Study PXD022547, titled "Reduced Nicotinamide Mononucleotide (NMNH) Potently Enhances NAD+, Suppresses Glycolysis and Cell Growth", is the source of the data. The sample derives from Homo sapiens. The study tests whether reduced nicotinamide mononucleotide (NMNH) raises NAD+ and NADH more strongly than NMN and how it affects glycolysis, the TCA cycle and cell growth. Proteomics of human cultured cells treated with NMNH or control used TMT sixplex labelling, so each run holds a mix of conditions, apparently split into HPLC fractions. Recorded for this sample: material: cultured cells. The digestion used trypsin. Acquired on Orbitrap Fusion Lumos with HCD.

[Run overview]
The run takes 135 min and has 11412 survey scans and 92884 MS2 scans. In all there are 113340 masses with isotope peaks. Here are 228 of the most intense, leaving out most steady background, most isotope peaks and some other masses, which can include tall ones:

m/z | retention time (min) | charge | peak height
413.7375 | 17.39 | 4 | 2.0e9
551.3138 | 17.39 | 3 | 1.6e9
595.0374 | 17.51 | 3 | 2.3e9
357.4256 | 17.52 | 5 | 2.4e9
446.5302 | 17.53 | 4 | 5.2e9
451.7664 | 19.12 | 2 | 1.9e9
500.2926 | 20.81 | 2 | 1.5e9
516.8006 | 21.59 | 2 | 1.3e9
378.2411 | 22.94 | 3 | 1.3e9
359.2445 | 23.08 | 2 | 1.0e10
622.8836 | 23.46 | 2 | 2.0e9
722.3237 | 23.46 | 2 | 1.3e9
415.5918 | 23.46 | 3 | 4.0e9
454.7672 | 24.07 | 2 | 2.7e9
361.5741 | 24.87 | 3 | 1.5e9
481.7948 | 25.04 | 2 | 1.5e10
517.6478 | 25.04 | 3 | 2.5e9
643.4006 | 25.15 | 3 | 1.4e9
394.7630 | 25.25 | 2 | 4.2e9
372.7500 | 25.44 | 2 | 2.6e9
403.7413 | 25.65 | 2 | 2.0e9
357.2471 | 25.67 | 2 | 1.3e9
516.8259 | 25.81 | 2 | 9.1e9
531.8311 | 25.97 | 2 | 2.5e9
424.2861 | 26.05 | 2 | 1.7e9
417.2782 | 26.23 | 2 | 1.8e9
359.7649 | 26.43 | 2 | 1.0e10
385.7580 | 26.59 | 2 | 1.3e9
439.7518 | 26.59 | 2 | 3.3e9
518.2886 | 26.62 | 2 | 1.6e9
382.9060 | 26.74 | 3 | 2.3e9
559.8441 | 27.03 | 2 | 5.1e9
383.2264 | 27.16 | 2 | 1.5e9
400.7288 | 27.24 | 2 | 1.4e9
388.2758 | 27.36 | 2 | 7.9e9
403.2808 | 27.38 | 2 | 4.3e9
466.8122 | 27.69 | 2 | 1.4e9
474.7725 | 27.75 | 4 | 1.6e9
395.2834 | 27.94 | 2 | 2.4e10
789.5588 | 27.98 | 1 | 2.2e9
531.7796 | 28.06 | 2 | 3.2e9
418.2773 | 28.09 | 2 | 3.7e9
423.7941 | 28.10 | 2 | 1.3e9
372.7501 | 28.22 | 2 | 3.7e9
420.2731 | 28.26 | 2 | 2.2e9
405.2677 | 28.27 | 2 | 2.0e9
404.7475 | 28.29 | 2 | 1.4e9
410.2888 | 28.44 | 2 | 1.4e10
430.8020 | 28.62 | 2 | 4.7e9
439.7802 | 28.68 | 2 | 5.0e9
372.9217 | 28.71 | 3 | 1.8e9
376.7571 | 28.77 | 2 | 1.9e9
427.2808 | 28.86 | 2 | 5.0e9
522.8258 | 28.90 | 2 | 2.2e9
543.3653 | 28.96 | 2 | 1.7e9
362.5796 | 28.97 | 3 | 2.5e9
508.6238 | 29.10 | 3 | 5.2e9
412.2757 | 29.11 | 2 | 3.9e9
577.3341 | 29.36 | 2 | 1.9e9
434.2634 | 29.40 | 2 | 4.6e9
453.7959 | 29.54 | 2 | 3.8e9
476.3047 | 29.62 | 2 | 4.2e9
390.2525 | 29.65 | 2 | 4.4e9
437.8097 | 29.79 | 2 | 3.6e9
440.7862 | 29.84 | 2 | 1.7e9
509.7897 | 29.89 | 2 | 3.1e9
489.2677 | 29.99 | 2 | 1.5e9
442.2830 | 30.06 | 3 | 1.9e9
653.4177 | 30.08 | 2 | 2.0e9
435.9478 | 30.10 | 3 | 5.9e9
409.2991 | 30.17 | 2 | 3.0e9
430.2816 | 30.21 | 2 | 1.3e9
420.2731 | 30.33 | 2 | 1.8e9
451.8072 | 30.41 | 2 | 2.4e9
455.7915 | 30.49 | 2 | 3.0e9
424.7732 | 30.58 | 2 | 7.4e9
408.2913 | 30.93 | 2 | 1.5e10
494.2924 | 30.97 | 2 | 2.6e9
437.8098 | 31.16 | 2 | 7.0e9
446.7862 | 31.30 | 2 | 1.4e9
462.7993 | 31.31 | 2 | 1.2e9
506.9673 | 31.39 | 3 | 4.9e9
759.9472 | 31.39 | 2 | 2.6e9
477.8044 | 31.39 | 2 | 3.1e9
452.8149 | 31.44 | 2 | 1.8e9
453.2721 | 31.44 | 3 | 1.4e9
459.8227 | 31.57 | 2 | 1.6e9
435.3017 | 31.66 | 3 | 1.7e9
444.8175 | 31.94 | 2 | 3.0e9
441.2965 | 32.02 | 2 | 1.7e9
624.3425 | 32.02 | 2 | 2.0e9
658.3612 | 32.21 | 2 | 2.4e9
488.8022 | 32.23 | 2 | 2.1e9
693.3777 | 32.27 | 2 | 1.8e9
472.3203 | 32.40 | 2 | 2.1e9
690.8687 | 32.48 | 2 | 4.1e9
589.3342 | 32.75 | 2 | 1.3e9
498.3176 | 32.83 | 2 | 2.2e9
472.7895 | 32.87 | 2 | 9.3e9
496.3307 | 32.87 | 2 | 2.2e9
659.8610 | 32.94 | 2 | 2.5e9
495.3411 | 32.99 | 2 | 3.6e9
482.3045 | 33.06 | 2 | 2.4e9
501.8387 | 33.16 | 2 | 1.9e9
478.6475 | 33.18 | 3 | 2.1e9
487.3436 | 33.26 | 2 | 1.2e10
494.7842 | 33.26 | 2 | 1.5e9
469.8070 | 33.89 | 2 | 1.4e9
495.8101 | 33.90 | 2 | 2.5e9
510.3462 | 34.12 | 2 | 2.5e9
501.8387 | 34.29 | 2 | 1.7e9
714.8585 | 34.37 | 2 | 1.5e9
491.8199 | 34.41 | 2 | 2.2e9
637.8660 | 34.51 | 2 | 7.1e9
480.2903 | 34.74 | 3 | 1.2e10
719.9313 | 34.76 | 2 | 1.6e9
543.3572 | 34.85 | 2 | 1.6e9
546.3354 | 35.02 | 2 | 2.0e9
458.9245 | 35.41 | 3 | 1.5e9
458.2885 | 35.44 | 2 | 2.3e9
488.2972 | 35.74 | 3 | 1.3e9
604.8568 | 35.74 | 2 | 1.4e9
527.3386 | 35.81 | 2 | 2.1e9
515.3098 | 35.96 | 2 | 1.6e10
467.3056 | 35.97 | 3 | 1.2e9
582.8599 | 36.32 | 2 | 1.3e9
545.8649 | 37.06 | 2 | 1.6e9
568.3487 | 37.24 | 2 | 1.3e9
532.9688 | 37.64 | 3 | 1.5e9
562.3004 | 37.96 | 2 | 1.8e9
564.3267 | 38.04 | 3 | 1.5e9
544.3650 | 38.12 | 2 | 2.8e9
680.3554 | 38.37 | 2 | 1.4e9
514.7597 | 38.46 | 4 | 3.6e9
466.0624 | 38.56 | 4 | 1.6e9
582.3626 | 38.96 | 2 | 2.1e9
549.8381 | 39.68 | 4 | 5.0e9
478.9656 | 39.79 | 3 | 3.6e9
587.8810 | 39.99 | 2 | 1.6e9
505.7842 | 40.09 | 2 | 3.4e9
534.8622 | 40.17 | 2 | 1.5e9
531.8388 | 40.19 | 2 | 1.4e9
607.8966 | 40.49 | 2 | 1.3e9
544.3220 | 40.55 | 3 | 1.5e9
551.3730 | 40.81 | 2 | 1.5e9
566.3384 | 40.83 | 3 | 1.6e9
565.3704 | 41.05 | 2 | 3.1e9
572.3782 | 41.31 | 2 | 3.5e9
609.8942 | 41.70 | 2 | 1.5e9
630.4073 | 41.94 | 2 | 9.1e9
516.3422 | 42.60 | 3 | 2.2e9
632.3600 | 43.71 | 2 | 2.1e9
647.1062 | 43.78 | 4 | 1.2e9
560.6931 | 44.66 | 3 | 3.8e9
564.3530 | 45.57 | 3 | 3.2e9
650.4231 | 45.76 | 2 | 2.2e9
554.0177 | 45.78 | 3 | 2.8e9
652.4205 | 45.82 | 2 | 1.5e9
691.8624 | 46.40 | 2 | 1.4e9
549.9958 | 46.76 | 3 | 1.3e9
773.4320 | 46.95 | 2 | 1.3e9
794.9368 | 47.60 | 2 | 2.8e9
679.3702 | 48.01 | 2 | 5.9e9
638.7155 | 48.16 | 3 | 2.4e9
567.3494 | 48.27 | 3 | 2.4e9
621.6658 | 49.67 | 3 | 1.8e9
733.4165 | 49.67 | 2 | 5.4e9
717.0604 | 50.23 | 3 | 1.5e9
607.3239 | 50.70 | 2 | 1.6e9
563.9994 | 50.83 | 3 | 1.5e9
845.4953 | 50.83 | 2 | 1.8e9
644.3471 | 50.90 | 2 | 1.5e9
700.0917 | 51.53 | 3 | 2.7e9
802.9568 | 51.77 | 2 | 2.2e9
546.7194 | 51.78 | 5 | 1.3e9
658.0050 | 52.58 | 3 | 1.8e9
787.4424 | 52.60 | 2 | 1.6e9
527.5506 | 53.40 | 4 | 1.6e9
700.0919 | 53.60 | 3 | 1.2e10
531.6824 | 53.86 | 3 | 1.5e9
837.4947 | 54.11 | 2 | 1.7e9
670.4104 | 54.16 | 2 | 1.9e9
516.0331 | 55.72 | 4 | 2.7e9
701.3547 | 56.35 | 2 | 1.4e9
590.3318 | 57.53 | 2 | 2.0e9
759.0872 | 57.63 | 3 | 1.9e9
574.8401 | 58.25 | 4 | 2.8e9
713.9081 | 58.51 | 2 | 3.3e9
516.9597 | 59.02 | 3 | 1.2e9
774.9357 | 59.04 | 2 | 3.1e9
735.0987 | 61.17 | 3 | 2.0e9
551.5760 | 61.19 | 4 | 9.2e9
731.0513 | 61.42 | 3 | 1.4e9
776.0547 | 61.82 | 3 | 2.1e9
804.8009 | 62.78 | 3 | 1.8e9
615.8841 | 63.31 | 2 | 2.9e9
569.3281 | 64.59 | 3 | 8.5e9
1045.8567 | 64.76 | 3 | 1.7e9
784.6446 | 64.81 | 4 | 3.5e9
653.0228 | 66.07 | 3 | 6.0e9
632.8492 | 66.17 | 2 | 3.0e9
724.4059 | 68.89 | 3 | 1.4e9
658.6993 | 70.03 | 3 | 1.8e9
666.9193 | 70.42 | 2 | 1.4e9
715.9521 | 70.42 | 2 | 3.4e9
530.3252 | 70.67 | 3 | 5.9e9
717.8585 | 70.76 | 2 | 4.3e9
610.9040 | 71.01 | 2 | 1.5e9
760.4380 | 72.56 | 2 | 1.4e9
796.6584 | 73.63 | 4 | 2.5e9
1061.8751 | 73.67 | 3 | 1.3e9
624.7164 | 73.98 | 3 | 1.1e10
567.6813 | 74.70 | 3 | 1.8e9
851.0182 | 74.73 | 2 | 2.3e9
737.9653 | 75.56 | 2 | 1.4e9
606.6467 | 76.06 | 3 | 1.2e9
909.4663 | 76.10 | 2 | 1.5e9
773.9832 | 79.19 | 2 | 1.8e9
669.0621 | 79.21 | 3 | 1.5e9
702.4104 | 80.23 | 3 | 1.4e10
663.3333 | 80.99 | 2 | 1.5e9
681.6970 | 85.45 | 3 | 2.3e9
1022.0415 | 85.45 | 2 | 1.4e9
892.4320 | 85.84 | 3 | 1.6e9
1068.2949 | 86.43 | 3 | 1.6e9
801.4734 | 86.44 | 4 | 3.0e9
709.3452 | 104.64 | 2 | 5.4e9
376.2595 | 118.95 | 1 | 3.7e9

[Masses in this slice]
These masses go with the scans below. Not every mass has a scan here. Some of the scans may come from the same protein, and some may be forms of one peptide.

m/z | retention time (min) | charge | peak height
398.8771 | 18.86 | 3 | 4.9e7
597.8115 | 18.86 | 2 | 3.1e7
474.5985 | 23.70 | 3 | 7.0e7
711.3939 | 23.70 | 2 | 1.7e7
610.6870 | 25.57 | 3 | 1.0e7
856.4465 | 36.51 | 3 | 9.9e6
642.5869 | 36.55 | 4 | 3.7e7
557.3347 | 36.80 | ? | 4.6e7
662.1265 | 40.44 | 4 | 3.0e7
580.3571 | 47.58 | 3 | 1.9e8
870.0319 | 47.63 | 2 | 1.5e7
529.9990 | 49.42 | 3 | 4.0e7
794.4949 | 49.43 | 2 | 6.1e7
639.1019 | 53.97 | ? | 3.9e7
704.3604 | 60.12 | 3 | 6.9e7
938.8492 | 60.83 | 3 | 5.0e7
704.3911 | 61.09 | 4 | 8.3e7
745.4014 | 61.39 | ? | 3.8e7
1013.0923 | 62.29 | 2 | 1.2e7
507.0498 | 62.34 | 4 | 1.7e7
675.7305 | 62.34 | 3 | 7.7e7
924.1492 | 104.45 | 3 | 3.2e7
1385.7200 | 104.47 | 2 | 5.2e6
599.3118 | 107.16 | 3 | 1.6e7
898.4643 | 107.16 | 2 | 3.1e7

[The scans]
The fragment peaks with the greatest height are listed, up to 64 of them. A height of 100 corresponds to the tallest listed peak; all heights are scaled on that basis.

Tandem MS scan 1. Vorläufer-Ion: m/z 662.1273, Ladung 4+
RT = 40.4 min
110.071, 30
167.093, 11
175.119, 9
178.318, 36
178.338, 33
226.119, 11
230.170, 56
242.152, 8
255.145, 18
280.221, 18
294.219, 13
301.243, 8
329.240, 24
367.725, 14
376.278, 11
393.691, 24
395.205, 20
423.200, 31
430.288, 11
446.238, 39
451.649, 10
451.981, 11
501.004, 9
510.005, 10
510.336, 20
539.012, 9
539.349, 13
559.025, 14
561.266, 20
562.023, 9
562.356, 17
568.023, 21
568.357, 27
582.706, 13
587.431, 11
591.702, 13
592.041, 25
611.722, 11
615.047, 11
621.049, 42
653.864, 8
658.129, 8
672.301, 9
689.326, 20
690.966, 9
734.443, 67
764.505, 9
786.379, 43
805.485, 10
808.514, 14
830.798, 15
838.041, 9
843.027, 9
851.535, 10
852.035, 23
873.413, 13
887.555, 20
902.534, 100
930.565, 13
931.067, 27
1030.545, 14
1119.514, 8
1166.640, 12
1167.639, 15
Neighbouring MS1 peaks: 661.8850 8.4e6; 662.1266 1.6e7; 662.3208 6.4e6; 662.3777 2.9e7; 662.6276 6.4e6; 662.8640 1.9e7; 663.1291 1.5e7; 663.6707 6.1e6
Assignments: 175.119 y1, 446.238 y4, 561.266 y5, 689.326 y6, 786.379 y7, 393.691 y7++, 873.413 y8, 587.431 b1, 294.219 b1++, 690.966 b6++, 764.505 b7++, 510.005 b7+++, 539.012 b8+++, 851.535 b9++, 568.023 b9+++, 591.702 b10+++, 930.565 b11++, 255.145 y2-NH3, 672.301 y6-NH3, 843.027 b9-NH3++, 230.170 cleaved tag, 539.349 b8+++ isotope, 568.357 b9+++ isotope, 592.041 b10+++ isotope, 931.067 b11++ isotope
Assignment: (tmt)-K(tmt)PEK(tmt)PLFSSASPQDSSPR (prob. 0.99)
From: Nuclear factor 1 B-type (NFIB, O00712)

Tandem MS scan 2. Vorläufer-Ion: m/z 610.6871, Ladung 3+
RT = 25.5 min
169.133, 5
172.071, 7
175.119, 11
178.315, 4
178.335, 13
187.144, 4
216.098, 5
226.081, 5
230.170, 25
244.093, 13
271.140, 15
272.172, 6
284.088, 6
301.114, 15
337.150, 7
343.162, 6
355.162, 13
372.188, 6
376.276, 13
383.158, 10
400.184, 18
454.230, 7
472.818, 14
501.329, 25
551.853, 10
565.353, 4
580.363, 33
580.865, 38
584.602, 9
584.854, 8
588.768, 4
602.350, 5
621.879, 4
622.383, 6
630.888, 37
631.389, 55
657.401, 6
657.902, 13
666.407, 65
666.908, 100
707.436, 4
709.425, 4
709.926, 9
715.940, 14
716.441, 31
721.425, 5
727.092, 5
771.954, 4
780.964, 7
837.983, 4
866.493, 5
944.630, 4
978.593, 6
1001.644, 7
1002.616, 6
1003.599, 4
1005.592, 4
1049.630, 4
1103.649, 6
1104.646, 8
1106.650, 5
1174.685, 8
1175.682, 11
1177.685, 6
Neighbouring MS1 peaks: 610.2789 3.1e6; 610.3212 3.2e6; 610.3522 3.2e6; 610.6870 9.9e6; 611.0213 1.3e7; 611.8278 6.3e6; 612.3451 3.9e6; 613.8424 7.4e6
Assignments: 376.276 y1, 944.630 y4, 472.818 y4++, 1001.644 y5, 501.329 y5++, 551.853 y6++, 580.363 y7++, 630.888 y8++, 666.407 y9++, 715.940 y10++, 271.140 b3, 400.184 b4, 621.879 y8-H2O++, 657.401 y9-H2O++, 771.954 y11-NH3++, 383.158 b4-NH3, 372.188 a4, 216.098 internal GTG, 301.114 internal GNE, 343.162 internal NEV, 230.170 cleaved tag, 580.865 y7++ isotope, 622.383 y8-H2O++ isotope, 631.389 y8++ isotope, 666.908 y9++ isotope
Assignment: VGNEVATGTGPNK(tmt)K(tmt) (prob. 0.99)
From: Double-stranded RNA-binding protein Staufen homolog 2 (STAU2, Q9NUL3)

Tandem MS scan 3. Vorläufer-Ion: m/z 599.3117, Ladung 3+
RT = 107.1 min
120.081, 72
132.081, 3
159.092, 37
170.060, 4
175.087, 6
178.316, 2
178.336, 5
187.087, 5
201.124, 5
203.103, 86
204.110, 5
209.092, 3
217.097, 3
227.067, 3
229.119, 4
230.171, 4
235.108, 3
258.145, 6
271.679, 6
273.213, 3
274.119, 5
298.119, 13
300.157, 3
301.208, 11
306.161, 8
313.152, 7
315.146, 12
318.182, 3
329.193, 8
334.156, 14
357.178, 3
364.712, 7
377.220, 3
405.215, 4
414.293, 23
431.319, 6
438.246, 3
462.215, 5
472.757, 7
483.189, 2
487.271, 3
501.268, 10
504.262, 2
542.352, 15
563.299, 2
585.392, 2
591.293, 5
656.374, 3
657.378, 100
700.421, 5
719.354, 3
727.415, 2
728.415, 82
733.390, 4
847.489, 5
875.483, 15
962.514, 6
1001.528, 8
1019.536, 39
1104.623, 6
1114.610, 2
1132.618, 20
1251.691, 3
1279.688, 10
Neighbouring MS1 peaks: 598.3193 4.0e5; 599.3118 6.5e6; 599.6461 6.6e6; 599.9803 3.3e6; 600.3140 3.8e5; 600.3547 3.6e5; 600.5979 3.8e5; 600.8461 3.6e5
Assignments: 203.103 y2, 301.208 b1, 414.293 b2, 542.352 b3, 657.378 b4, 728.415 b5, 875.483 b6, 962.514 b7, 1019.536 b8, 1132.618 b9, 1279.688 b10, 313.152 y3-H2O, 1001.528 b8-H2O, 1114.610 b9-H2O, 273.213 a1, 700.421 a5, 847.489 a6, 1104.623 a9, 1251.691 a10, 217.097 internal FS-H2O, 235.108 internal FS, 258.145 internal SGL, 306.161 internal FW-CO, 315.146 internal WQ, 318.182 internal GLF, 334.156 internal FW, 357.178 internal LQD, 405.215 internal FSGL, 462.215 internal FWQ, 504.262 internal GLFW, 120.081 imm F, 159.092 imm W, 230.171 cleaved tag
Assignment: (tmt)-ALQDAFSGLFWQPS (prob. 0.99)
From: CDK-activating kinase assembly factor MAT1 (MNAT1, P51948)

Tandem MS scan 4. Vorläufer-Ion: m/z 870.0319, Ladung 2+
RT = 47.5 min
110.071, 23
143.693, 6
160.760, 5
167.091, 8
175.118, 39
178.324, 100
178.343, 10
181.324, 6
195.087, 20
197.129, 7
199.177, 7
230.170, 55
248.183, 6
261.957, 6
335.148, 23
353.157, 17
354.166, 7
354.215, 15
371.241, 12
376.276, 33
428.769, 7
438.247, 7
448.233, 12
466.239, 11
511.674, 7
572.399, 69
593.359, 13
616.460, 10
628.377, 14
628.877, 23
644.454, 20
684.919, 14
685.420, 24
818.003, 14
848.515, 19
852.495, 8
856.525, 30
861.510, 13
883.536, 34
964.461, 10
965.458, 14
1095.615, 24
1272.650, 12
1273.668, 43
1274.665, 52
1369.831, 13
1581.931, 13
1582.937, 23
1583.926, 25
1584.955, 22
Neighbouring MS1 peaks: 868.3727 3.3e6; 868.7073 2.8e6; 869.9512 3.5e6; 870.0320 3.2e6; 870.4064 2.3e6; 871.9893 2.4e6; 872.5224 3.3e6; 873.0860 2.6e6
Assignments: 175.118 y1, 371.241 y3, 883.536 y8, 1095.615 y10, 644.454 b2, 856.525 b4, 628.377 b8++, 684.919 b9++, 354.215 y3-NH3, 616.460 a2, 861.510 precursor-NH3++, 230.170 cleaved tag
Assignment: (tmt)-GK(tmt)PDLNTALPVR (prob. 0.90)
From: Methyl-CpG-binding domain protein 3 (MBD3, O95983)

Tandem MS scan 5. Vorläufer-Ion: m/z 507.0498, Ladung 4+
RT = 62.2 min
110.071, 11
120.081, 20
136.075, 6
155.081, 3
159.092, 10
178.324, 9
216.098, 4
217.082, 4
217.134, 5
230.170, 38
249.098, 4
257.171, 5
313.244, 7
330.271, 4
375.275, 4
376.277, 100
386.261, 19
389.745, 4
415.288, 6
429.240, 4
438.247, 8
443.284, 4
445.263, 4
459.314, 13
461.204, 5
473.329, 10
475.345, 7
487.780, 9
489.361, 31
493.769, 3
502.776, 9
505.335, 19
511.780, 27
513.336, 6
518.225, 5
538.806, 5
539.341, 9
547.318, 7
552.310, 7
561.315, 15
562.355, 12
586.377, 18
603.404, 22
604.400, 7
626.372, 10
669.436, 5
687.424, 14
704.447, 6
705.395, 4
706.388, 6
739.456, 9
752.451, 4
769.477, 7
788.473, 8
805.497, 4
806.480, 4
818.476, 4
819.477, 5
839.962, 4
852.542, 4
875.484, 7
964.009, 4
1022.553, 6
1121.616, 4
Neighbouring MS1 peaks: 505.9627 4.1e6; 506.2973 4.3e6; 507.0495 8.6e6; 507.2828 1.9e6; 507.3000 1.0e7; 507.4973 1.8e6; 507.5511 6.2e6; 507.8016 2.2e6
Assignments: 376.277 y1, 489.361 y2, 603.404 y3, 704.447 y4, 805.497 y5, 505.335 b2, 562.355 b3, 806.480 b5, 1022.553 b7, 511.780 b7++, 1121.616 b8, 561.315 b8++, 586.377 y3-NH3, 687.424 y4-NH3, 788.473 b5-H2O, 445.263 b6-H2O++, 502.776 b7-H2O++, 552.310 b8-H2O++, 155.081 internal GP, 216.098 internal TN, 217.082 internal TD, 415.288 internal K(tmt)G, 461.204 internal PFTD, 120.081 imm F, 230.170 cleaved tag
Assignment: FK(tmt)GPFTDVVTTNLK(tmt) (prob. 0.99)
From: Vesicle-associated membrane protein-associated protein A (VAPA, Q9P0L0)

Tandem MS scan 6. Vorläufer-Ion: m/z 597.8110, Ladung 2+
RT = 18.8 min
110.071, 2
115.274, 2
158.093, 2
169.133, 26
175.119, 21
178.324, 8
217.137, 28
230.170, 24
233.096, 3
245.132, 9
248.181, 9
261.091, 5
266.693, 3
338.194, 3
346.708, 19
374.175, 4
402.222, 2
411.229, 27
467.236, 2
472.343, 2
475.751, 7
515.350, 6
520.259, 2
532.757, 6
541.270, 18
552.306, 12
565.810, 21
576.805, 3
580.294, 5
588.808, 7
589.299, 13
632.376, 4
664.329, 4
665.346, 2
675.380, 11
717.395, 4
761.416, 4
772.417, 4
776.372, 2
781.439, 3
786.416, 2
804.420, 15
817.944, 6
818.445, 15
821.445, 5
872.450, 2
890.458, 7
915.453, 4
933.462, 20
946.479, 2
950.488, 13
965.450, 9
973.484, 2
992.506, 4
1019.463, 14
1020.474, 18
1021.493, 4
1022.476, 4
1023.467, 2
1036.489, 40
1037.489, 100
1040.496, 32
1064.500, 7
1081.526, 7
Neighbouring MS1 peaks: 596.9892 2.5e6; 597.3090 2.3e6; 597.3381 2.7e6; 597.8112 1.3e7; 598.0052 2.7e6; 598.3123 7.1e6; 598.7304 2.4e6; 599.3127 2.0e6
Assignments: 175.119 y1, 821.445 y4, 411.229 y4++, 950.488 y5, 475.751 y5++, 1081.526 y6, 541.270 y6++, 245.132 b2, 374.175 b3, 158.093 y1-NH3, 515.350 y2-NH3, 675.380 y3-NH3, 804.420 y4-NH3, 402.222 y4-H2O++, 933.462 y5-NH3, 467.236 y5-NH3++, 1064.500 y6-NH3, 532.757 y6-NH3++, 217.137 a2, 588.808 precursor-H2O++, 589.299 precursor-NH3++, 230.170 cleaved tag
Assignment: LMEEC(cam)K(tmt)R (prob. 0.90)
From: Vesicle-associated membrane protein-associated protein A (VAPA, Q9P0L0)

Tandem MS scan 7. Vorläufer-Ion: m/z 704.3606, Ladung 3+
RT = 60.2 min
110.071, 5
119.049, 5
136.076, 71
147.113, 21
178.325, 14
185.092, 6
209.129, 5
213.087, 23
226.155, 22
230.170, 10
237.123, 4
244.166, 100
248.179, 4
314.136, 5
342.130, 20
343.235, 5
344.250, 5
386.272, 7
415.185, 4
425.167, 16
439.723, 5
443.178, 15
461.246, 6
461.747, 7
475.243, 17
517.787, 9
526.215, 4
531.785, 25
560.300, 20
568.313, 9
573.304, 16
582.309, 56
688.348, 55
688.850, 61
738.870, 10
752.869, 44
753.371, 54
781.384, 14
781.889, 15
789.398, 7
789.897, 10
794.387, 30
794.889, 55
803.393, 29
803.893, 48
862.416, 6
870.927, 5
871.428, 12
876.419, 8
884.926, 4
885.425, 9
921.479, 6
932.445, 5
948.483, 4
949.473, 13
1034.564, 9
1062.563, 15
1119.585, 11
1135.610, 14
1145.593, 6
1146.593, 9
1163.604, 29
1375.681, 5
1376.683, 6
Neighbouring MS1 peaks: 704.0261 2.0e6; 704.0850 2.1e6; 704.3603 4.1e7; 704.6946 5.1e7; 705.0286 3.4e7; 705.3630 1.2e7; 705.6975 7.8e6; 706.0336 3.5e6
Assignments: none made
Assignment: no reliable match

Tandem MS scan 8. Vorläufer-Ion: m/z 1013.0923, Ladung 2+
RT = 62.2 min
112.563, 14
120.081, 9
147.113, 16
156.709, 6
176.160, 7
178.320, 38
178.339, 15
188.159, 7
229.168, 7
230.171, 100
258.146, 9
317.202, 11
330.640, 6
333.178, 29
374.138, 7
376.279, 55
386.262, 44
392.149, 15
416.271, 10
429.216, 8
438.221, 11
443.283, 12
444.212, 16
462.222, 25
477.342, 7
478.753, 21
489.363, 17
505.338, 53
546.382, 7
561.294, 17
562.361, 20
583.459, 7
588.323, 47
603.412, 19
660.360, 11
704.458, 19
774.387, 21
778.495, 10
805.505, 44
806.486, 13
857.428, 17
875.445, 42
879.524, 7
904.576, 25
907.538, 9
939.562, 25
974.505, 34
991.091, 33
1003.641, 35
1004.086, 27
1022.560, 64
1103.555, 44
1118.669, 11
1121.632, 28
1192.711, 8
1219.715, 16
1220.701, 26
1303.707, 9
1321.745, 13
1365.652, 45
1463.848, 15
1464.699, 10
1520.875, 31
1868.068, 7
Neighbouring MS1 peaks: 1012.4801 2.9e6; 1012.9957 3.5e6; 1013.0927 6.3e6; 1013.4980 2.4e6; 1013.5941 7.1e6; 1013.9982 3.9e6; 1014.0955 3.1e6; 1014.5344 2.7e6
The same neutral mass as scan 5, in a different charge state and at about the same time. Shared peaks include scan 5's b5, b7, b8, y1, y2, y3, y4 and y5.
Assignments: 376.279 y1, 489.363 y2, 603.412 y3, 704.458 y4, 805.505 y5, 904.576 y6, 1003.641 y7, 1118.669 y8, 1219.715 y9, 1463.848 y11, 1520.875 y12, 939.562 y13++, 505.338 b2, 562.361 b3, 806.486 b5, 907.538 b6, 1022.560 b7, 1121.632 b8, 1220.701 b9, 1321.745 b10, 477.342 a2, 1192.711 a9, 1004.086 precursor-H2O++, 120.081 imm F, 230.171 cleaved tag
Assignment: FK(tmt)GPFTDVVTTNLK(tmt) (prob. 0.99)
From: Vesicle-associated membrane protein-associated protein A (VAPA, Q9P0L0)

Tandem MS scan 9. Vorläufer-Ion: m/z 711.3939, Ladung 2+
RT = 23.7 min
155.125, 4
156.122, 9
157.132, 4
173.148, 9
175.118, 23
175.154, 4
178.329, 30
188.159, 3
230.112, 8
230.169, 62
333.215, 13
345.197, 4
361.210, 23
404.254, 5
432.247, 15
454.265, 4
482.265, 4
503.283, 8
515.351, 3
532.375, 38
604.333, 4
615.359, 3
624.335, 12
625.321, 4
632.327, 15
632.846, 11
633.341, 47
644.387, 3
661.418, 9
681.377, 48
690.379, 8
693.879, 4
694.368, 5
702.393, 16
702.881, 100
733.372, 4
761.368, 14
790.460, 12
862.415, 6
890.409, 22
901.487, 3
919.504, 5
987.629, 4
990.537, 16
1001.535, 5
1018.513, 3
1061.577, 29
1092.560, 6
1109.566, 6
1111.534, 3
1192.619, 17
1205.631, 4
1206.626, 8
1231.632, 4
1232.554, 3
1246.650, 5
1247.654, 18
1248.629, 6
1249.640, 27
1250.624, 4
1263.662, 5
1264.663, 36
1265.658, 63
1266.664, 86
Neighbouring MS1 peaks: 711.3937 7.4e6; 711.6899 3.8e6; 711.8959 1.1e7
Assignments: 175.118 y1, 532.375 y2, 661.418 y3, 790.460 y4, 919.504 y5, 990.537 y6, 1061.577 y7, 361.210 b1, 432.247 b2, 503.283 b3, 632.327 b4, 761.368 b5, 890.409 b6, 624.335 b7++, 515.351 y2-NH3, 644.387 y3-NH3, 901.487 y5-H2O, 333.215 a1, 404.254 a2, 604.333 a4, 733.372 a5, 862.415 a6, 702.393 precursor-H2O++, 702.881 precursor-NH3++, 230.169 cleaved tag
Assignment: (tmt)-MAAEEEK(tmt)R (prob. 0.99)
From: Adenylosuccinate lyase (ADSL, P30566)

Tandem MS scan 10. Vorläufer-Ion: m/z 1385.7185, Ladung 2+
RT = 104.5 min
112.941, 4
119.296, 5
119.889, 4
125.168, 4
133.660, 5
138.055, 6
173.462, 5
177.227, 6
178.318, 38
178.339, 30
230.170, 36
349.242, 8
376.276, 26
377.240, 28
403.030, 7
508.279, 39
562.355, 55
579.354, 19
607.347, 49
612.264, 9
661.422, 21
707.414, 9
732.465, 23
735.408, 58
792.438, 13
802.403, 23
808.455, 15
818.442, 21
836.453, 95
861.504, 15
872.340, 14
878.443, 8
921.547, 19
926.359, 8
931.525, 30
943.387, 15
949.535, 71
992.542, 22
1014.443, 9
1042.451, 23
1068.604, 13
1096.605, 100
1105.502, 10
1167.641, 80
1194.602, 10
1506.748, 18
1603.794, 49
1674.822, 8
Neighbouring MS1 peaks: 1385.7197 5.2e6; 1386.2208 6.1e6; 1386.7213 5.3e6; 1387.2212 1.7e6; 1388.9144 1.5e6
Assignments: 376.276 y1, 562.355 y2, 661.422 y3, 732.465 y4, 861.504 y5, 992.542 y6, 1194.602 y8, 1506.748 y11, 1603.794 y12, 802.403 y12++, 1674.822 y13, 377.240 b1, 508.279 b2, 607.347 b3, 735.408 b4, 836.453 b5, 949.535 b6, 1096.605 b7, 1167.641 b8, 818.442 b5-H2O, 931.525 b6-H2O, 349.242 a1, 579.354 a3, 707.414 a4, 808.455 a5, 921.547 a6, 1068.604 a7, 612.264 internal PPNTSD, 230.170 cleaved tag
Assignment: (tmt)-FMVQTIFAPPNTSDMEAVWK(tmt) (prob. 0.99)
From: Vesicle-associated membrane protein-associated protein A (VAPA, Q9P0L0)

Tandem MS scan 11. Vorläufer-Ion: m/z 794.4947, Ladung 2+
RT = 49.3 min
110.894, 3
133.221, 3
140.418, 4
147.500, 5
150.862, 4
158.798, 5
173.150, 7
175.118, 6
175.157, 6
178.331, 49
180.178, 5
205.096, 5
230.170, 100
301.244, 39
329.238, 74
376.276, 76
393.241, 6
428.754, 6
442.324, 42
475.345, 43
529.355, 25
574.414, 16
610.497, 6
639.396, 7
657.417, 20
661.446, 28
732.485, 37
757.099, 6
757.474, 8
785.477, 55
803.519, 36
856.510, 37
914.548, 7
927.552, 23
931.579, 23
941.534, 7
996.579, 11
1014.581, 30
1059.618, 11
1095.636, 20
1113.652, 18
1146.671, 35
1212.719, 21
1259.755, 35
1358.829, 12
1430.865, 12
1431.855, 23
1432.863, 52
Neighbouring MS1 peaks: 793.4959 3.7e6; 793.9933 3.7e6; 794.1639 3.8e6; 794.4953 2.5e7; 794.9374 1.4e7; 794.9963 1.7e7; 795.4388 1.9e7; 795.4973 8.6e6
Assignments: 376.276 y1, 475.345 y2, 574.414 y3, 661.446 y4, 732.485 y5, 803.519 y6, 931.579 y7, 1146.671 y9, 1259.755 y10, 329.238 b1, 442.324 b2, 529.355 b3, 657.417 b4, 785.477 b5, 856.510 b6, 927.552 b7, 1014.581 b8, 1113.652 b9, 1212.719 b10, 914.548 y7-NH3, 996.579 b8-H2O, 1095.636 b9-H2O, 301.244 a1, 757.474 a5, 230.170 cleaved tag
Assignment: (tmt)-VLSQQAASVVK(tmt) (prob. 0.99)
From: Adenylosuccinate lyase (ADSL, P30566)

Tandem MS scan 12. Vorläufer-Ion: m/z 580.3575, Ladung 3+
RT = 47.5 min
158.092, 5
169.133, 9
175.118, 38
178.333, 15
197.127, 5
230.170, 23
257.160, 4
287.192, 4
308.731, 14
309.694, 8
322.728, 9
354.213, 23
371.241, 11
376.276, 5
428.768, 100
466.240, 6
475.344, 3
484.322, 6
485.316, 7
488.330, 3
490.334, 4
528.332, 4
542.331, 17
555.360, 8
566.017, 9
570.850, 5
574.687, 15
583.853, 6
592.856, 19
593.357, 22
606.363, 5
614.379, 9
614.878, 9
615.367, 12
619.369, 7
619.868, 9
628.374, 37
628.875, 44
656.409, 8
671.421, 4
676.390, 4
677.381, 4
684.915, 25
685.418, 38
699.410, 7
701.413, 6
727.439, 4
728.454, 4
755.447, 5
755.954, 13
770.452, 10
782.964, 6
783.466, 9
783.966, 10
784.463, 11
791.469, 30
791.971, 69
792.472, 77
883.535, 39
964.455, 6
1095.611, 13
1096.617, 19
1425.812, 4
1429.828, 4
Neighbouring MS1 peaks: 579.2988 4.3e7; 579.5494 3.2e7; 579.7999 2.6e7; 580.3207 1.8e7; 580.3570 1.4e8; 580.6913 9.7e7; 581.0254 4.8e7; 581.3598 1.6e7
The same neutral mass as scan 4, at another charge and at about the same time. Recurring here: scan 4's b8++, b9++, y1, y3, y8 and y10.
Assignments: 175.118 y1, 371.241 y3, 484.322 y4, 555.360 y5, 656.409 y6, 770.452 y7, 883.535 y8, 1095.611 y10, 287.192 b1, 322.728 b2++, 428.768 b4++, 542.331 b6++, 592.856 b7++, 628.374 b8++, 684.915 b9++, 158.092 y1-NH3, 257.160 y2-NH3, 354.213 y3-NH3, 583.853 b7-H2O++, 619.369 b8-H2O++, 574.687 precursor-NH3+++, 169.133 internal PV-CO, 197.127 internal PV, 230.170 cleaved tag, 593.357 b7++ isotope, 619.868 b8-H2O++ isotope, 628.875 b8++ isotope, 685.418 b9++ isotope
Assignment: (tmt)-GK(tmt)PDLNTALPVR (prob. 0.99)
From: Methyl-CpG-binding domain protein 3 (MBD3, O95983)

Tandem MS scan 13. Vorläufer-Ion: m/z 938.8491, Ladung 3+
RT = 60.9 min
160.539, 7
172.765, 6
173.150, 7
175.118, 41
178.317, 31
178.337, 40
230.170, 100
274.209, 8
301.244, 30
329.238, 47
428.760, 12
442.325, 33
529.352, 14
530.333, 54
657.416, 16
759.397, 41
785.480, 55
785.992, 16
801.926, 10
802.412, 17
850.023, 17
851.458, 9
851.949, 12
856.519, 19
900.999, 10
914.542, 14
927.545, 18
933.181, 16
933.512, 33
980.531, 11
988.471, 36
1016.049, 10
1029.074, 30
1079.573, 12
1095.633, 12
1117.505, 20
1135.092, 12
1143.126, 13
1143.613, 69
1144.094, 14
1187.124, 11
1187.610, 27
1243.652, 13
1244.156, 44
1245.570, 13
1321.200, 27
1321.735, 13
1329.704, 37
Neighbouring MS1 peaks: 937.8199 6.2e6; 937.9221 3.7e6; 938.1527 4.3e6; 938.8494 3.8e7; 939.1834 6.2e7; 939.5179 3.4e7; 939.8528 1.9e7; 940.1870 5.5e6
Compared with scan 11, the neutral mass is about 1226.55 Da heavier. Shared peaks include that scan's b1, b2, b3, b4, b5, b6 and b7.
Assignments: 175.118 y1, 530.333 y4, 759.397 y6, 988.471 y9, 1117.505 y10, 1245.570 y11, 801.926 y12++, 851.458 y13++, 900.999 y14++, 1079.573 y18++, 1143.613 y19++, 1187.124 y20++, 1243.652 y21++, 329.238 b1, 442.325 b2, 529.352 b3, 657.416 b4, 785.480 b5, 856.519 b6, 927.545 b7, 1143.126 b18++, 1135.092 y19-NH3++, 1095.633 b9-H2O, 301.244 a1, 933.181 precursor-NH3+++, 230.170 cleaved tag, 933.512 precursor-NH3+++ isotope
Assignment: (tmt)-VLSQQAASVVK(tmt)QEGGDNDLIER (prob. 0.99)
From: Adenylosuccinate lyase (ADSL, P30566)

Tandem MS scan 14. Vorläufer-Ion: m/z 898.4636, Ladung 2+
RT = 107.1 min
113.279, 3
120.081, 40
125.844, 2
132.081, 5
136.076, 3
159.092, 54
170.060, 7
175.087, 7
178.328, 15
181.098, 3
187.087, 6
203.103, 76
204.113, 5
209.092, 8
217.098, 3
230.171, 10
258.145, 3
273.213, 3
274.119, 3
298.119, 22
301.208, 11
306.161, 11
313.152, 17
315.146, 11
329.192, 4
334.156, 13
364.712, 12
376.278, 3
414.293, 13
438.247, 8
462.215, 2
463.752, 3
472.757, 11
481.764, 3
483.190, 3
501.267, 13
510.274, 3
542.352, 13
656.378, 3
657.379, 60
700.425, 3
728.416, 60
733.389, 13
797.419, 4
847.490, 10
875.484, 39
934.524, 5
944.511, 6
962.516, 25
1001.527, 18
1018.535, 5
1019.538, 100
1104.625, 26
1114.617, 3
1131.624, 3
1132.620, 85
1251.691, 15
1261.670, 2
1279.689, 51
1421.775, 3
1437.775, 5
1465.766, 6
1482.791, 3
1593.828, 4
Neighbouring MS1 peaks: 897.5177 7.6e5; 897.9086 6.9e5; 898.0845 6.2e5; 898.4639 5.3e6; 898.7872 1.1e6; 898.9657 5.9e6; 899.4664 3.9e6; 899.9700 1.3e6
The same neutral mass as scan 3, at another charge and at about the same time. The peaks in common include that scan's b4, b5, b6, b7, b8, b9, b10 and y2.
Assignments: 203.103 y2, 301.208 b1, 414.293 b2, 542.352 b3, 657.379 b4, 728.416 b5, 875.484 b6, 962.516 b7, 1019.538 b8, 1132.620 b9, 1279.689 b10, 1465.766 b11, 1593.828 b12, 313.152 y3-H2O, 944.511 b7-H2O, 1001.527 b8-H2O, 1114.617 b9-H2O, 1261.670 b10-H2O, 273.213 a1, 700.425 a5, 847.490 a6, 934.524 a7, 1104.625 a9, 1251.691 a10, 1437.775 a11, 258.145 internal SGL, 306.161 internal FW-CO, 315.146 internal WQ, 334.156 internal FW, 462.215 internal FWQ, 120.081 imm F, 159.092 imm W, 230.171 cleaved tag
Assignment: (tmt)-ALQDAFSGLFWQPS (prob. 0.99)
From: CDK-activating kinase assembly factor MAT1 (MNAT1, P51948)

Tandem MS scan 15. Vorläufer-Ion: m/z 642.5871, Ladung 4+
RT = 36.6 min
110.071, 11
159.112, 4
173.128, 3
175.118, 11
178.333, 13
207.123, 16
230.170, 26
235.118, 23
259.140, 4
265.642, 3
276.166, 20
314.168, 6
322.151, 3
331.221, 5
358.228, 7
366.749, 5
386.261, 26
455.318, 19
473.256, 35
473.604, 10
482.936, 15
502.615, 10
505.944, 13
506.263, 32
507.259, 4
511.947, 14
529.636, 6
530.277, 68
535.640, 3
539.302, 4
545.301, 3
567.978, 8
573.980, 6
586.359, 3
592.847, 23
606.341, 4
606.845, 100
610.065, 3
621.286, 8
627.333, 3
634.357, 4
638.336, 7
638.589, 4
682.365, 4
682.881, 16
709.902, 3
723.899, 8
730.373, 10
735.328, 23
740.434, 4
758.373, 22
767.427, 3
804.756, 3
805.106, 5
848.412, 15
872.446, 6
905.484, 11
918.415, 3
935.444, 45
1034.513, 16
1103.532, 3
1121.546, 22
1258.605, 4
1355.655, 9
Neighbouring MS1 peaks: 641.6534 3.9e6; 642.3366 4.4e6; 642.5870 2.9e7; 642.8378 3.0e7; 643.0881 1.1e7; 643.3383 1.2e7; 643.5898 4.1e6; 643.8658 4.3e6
Assignments: 175.118 y1, 276.166 y2, 506.263 y4, 621.286 y5, 735.328 y6, 848.412 y7, 935.444 y8, 1034.513 y9, 1121.546 y10, 1258.605 y11, 1355.655 y12, 905.484 y14++, 358.228 b1, 473.256 b2, 530.277 b3, 627.333 b4, 758.373 b5, 606.845 b7++, 723.899 b9++, 482.936 b9+++, 511.947 b10+++, 573.980 b12+++, 259.140 y2-NH3, 918.415 y8-NH3, 1103.532 y10-H2O, 730.373 a5, 638.336 precursor-NH3++++, 207.123 internal PH-CO, 235.118 internal PH, 322.151 internal PHS, 455.318 internal PK(tmt), 586.359 internal MPK(tmt), 110.071 imm H, 230.170 cleaved tag, 638.589 precursor-NH3++++ isotope
Assignment: (tmt)-QDGPMPK(tmt)PHSVSLNDTETR (prob. 0.99)
From: Vesicle-associated membrane protein-associated protein A (VAPA, Q9P0L0)

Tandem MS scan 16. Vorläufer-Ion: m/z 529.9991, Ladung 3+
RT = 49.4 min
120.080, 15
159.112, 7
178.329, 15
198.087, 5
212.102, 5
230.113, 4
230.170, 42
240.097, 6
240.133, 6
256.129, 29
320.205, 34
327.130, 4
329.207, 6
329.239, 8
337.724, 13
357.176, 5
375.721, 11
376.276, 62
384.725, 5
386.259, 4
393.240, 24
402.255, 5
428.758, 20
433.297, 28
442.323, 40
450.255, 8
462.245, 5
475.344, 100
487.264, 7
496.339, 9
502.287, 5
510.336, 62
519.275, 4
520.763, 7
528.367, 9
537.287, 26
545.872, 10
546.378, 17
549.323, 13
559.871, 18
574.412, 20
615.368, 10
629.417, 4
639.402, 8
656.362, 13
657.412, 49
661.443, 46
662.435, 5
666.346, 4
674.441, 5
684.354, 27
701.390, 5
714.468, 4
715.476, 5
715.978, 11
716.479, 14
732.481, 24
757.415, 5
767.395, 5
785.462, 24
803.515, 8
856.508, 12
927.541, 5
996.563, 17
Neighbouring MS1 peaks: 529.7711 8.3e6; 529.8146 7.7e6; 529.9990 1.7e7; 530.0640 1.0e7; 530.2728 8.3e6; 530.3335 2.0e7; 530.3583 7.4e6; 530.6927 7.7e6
Same neutral mass as scan 11, at another charge and at about the same time. The peaks in common include scan 11's b6, b7, y1, y2, y3, y4, y5 and y6.
Assignments: 376.276 y1, 475.344 y2, 574.412 y3, 661.443 y4, 732.481 y5, 803.515 y6, 329.239 b1, 442.323 b2, 657.412 b4, 856.508 b6, 927.541 b7, 714.468 y5-H2O, 639.402 b4-H2O, 996.563 b8-H2O, 629.417 a4, 212.102 internal AAS-H2O, 230.113 internal AAS, 230.170 cleaved tag
Assignment: (tmt)-VLSQQAASVVK(tmt) (prob. 0.99)
From: Adenylosuccinate lyase (ADSL, P30566)

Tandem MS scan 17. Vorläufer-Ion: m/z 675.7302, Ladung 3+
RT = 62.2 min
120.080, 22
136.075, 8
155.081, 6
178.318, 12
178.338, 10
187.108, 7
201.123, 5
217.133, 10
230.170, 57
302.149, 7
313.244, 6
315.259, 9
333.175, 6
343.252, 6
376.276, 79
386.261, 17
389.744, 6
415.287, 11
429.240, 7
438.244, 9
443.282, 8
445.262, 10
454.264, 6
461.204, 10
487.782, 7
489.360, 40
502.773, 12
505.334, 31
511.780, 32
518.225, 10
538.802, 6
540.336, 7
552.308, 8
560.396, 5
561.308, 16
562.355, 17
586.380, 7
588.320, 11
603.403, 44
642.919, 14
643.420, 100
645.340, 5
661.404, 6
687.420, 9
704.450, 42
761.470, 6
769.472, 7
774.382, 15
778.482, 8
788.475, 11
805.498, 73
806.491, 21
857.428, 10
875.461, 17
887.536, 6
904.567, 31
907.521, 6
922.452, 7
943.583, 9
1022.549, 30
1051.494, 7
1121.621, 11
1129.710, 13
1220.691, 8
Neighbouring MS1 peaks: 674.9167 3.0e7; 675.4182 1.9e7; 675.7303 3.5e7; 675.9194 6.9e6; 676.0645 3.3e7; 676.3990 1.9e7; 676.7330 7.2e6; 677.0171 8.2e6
Same neutral mass as scan 8, in a different charge state and at about the same time. Shared peaks include that scan's b8, b9, y1, y2, y3, y4, y5 and y6.
Assignments: 376.276 y1, 489.360 y2, 603.403 y3, 704.450 y4, 805.498 y5, 904.567 y6, 505.334 b2, 562.355 b3, 907.521 b6, 454.264 b6++, 1022.549 b7, 511.780 b7++, 1121.621 b8, 561.308 b8++, 1220.691 b9, 586.380 y3-NH3, 687.420 y4-NH3, 887.536 y6-NH3, 445.262 b6-H2O++, 502.773 b7-H2O++, 552.308 b8-H2O++, 155.081 internal GP, 201.123 internal VT, 302.149 internal GPF, 415.287 internal K(tmt)G, 461.204 internal PFTD, 120.080 imm F, 230.170 cleaved tag
Assignment: FK(tmt)GPFTDVVTTNLK(tmt) (prob. 0.99)
From: Vesicle-associated membrane protein-associated protein A (VAPA, Q9P0L0)

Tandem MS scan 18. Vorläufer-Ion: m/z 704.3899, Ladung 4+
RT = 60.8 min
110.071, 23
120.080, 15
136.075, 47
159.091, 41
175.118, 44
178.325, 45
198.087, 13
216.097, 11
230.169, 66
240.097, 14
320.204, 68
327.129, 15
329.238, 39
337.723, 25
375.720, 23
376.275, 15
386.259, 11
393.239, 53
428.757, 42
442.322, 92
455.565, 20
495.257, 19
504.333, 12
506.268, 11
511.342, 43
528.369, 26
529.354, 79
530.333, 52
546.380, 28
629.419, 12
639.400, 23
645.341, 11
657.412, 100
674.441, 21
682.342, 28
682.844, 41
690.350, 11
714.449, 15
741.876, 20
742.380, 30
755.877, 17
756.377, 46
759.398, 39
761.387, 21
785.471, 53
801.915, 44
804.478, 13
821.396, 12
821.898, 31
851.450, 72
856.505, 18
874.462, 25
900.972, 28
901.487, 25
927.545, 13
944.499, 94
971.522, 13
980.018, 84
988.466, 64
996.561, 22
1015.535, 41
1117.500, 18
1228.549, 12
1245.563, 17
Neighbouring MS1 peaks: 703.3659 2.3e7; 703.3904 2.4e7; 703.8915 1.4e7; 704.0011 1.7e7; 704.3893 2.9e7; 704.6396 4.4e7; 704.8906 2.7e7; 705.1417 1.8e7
Same neutral mass as scan 13, at another charge and at about the same time. Recurring here: scan 13's y1, y4, y6, y9, y10, y11, y12++ and y13++.
Assignments: 175.118 y1, 530.333 y4, 759.398 y6, 988.466 y9, 1117.500 y10, 1245.563 y11, 801.915 y12++, 851.450 y13++, 944.499 y15++, 980.018 y16++, 1015.535 y17++, 329.238 b1, 442.322 b2, 529.354 b3, 657.412 b4, 785.471 b5, 856.505 b6, 927.545 b7, 1228.549 y11-NH3, 511.342 b3-H2O, 639.400 b4-H2O, 996.561 b8-H2O, 629.419 a4, 198.087 internal SQ-H2O, 216.097 internal SQ, 230.169 cleaved tag
Assignment: (tmt)-VLSQQAASVVK(tmt)QEGGDNDLIER (prob. 0.99)
From: Adenylosuccinate lyase (ADSL, P30566)

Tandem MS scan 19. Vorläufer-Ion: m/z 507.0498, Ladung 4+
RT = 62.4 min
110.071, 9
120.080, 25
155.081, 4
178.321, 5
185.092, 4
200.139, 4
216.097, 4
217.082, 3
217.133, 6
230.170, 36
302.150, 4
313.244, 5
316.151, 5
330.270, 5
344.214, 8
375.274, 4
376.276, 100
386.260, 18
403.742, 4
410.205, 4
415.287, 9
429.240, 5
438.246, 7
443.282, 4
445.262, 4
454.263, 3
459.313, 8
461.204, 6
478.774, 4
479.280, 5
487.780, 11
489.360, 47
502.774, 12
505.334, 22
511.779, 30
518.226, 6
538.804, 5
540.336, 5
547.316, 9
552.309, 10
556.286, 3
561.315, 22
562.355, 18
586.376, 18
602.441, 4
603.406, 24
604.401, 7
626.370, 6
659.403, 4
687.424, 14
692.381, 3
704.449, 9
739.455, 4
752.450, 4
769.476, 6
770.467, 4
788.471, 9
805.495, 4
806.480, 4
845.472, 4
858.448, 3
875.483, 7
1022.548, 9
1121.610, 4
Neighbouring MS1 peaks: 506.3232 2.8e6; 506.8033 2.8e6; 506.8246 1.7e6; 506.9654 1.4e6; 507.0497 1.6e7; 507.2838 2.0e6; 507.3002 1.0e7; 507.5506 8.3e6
Same precursor as scan 5 and at about the same time. The peaks in common include scan 5's b7++, b8, b8++, y1, y2, y3, y4 and y5.
Assignments: 376.276 y1, 489.360 y2, 603.406 y3, 704.449 y4, 805.495 y5, 505.334 b2, 562.355 b3, 659.403 b4, 806.480 b5, 403.742 b5++, 454.263 b6++, 1022.548 b7, 511.779 b7++, 1121.610 b8, 561.315 b8++, 586.376 y3-NH3, 687.424 y4-NH3, 344.214 y4-NH3++, 788.471 b5-H2O, 445.262 b6-H2O++, 502.774 b7-H2O++, 552.309 b8-H2O++, 155.081 internal GP, 216.097 internal TN, 217.082 internal TD, 302.150 internal GPF, 316.151 internal TDV, 415.287 internal K(tmt)G, 461.204 internal PFTD, 120.080 imm F, 230.170 cleaved tag
Assignment: FK(tmt)GPFTDVVTTNLK(tmt) (prob. 0.99)
From: Vesicle-associated membrane protein-associated protein A (VAPA, Q9P0L0)

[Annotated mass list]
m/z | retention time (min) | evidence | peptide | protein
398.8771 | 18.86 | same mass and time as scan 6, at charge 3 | LMEEC(cam)K(tmt)R | VAPA
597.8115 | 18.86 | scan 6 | LMEEC(cam)K(tmt)R | VAPA
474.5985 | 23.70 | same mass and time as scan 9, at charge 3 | (tmt)-MAAEEEK(tmt)R | ADSL
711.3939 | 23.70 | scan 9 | (tmt)-MAAEEEK(tmt)R | ADSL
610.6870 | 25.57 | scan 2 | VGNEVATGTGPNK(tmt)K(tmt) | STAU2
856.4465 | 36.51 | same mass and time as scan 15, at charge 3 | (tmt)-QDGPMPK(tmt)PHSVSLNDTETR | VAPA
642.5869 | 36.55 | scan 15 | (tmt)-QDGPMPK(tmt)PHSVSLNDTETR | VAPA
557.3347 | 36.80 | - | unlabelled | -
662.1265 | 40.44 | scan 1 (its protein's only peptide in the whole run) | (tmt)-K(tmt)PEK(tmt)PLFSSASPQDSSPR | NFIB (rests on one peptide)
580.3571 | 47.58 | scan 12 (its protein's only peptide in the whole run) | (tmt)-GK(tmt)PDLNTALPVR | MBD3 (rests on one peptide)
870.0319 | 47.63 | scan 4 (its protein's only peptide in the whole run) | (tmt)-GK(tmt)PDLNTALPVR | MBD3 (rests on one peptide)
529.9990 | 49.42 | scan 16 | (tmt)-VLSQQAASVVK(tmt) | ADSL
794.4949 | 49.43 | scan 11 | (tmt)-VLSQQAASVVK(tmt) | ADSL
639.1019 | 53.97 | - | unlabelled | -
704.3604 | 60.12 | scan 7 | unlabelled | -
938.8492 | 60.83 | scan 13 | (tmt)-VLSQQAASVVK(tmt)QEGGDNDLIER | ADSL
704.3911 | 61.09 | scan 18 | (tmt)-VLSQQAASVVK(tmt)QEGGDNDLIER | ADSL
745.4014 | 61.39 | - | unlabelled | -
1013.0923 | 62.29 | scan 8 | FK(tmt)GPFTDVVTTNLK(tmt) | VAPA
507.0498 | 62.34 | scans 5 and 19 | FK(tmt)GPFTDVVTTNLK(tmt) | VAPA
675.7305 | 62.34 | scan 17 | FK(tmt)GPFTDVVTTNLK(tmt) | VAPA
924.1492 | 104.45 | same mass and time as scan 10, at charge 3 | (tmt)-FMVQTIFAPPNTSDMEAVWK(tmt) | VAPA
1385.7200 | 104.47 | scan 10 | (tmt)-FMVQTIFAPPNTSDMEAVWK(tmt) | VAPA
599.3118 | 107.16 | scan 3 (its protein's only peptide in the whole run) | (tmt)-ALQDAFSGLFWQPS | MNAT1 (rests on one peptide)
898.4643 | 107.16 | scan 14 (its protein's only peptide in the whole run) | (tmt)-ALQDAFSGLFWQPS | MNAT1 (rests on one peptide)

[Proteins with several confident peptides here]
- Scans 5, 6, 8, 10, 15, 17 and 19: 4 peptides of Vesicle-associated membrane protein-associated protein A (VAPA, Q9P0L0). These scans cover residues 25-38, 95-114, 155-173 and 175-181 of its 249 residues.
- Scans 9, 11, 13, 16 and 18: 3 peptides of Adenylosuccinate lyase (ADSL, P30566). These scans cover residues 76-83 and 405-426 of its 484 residues.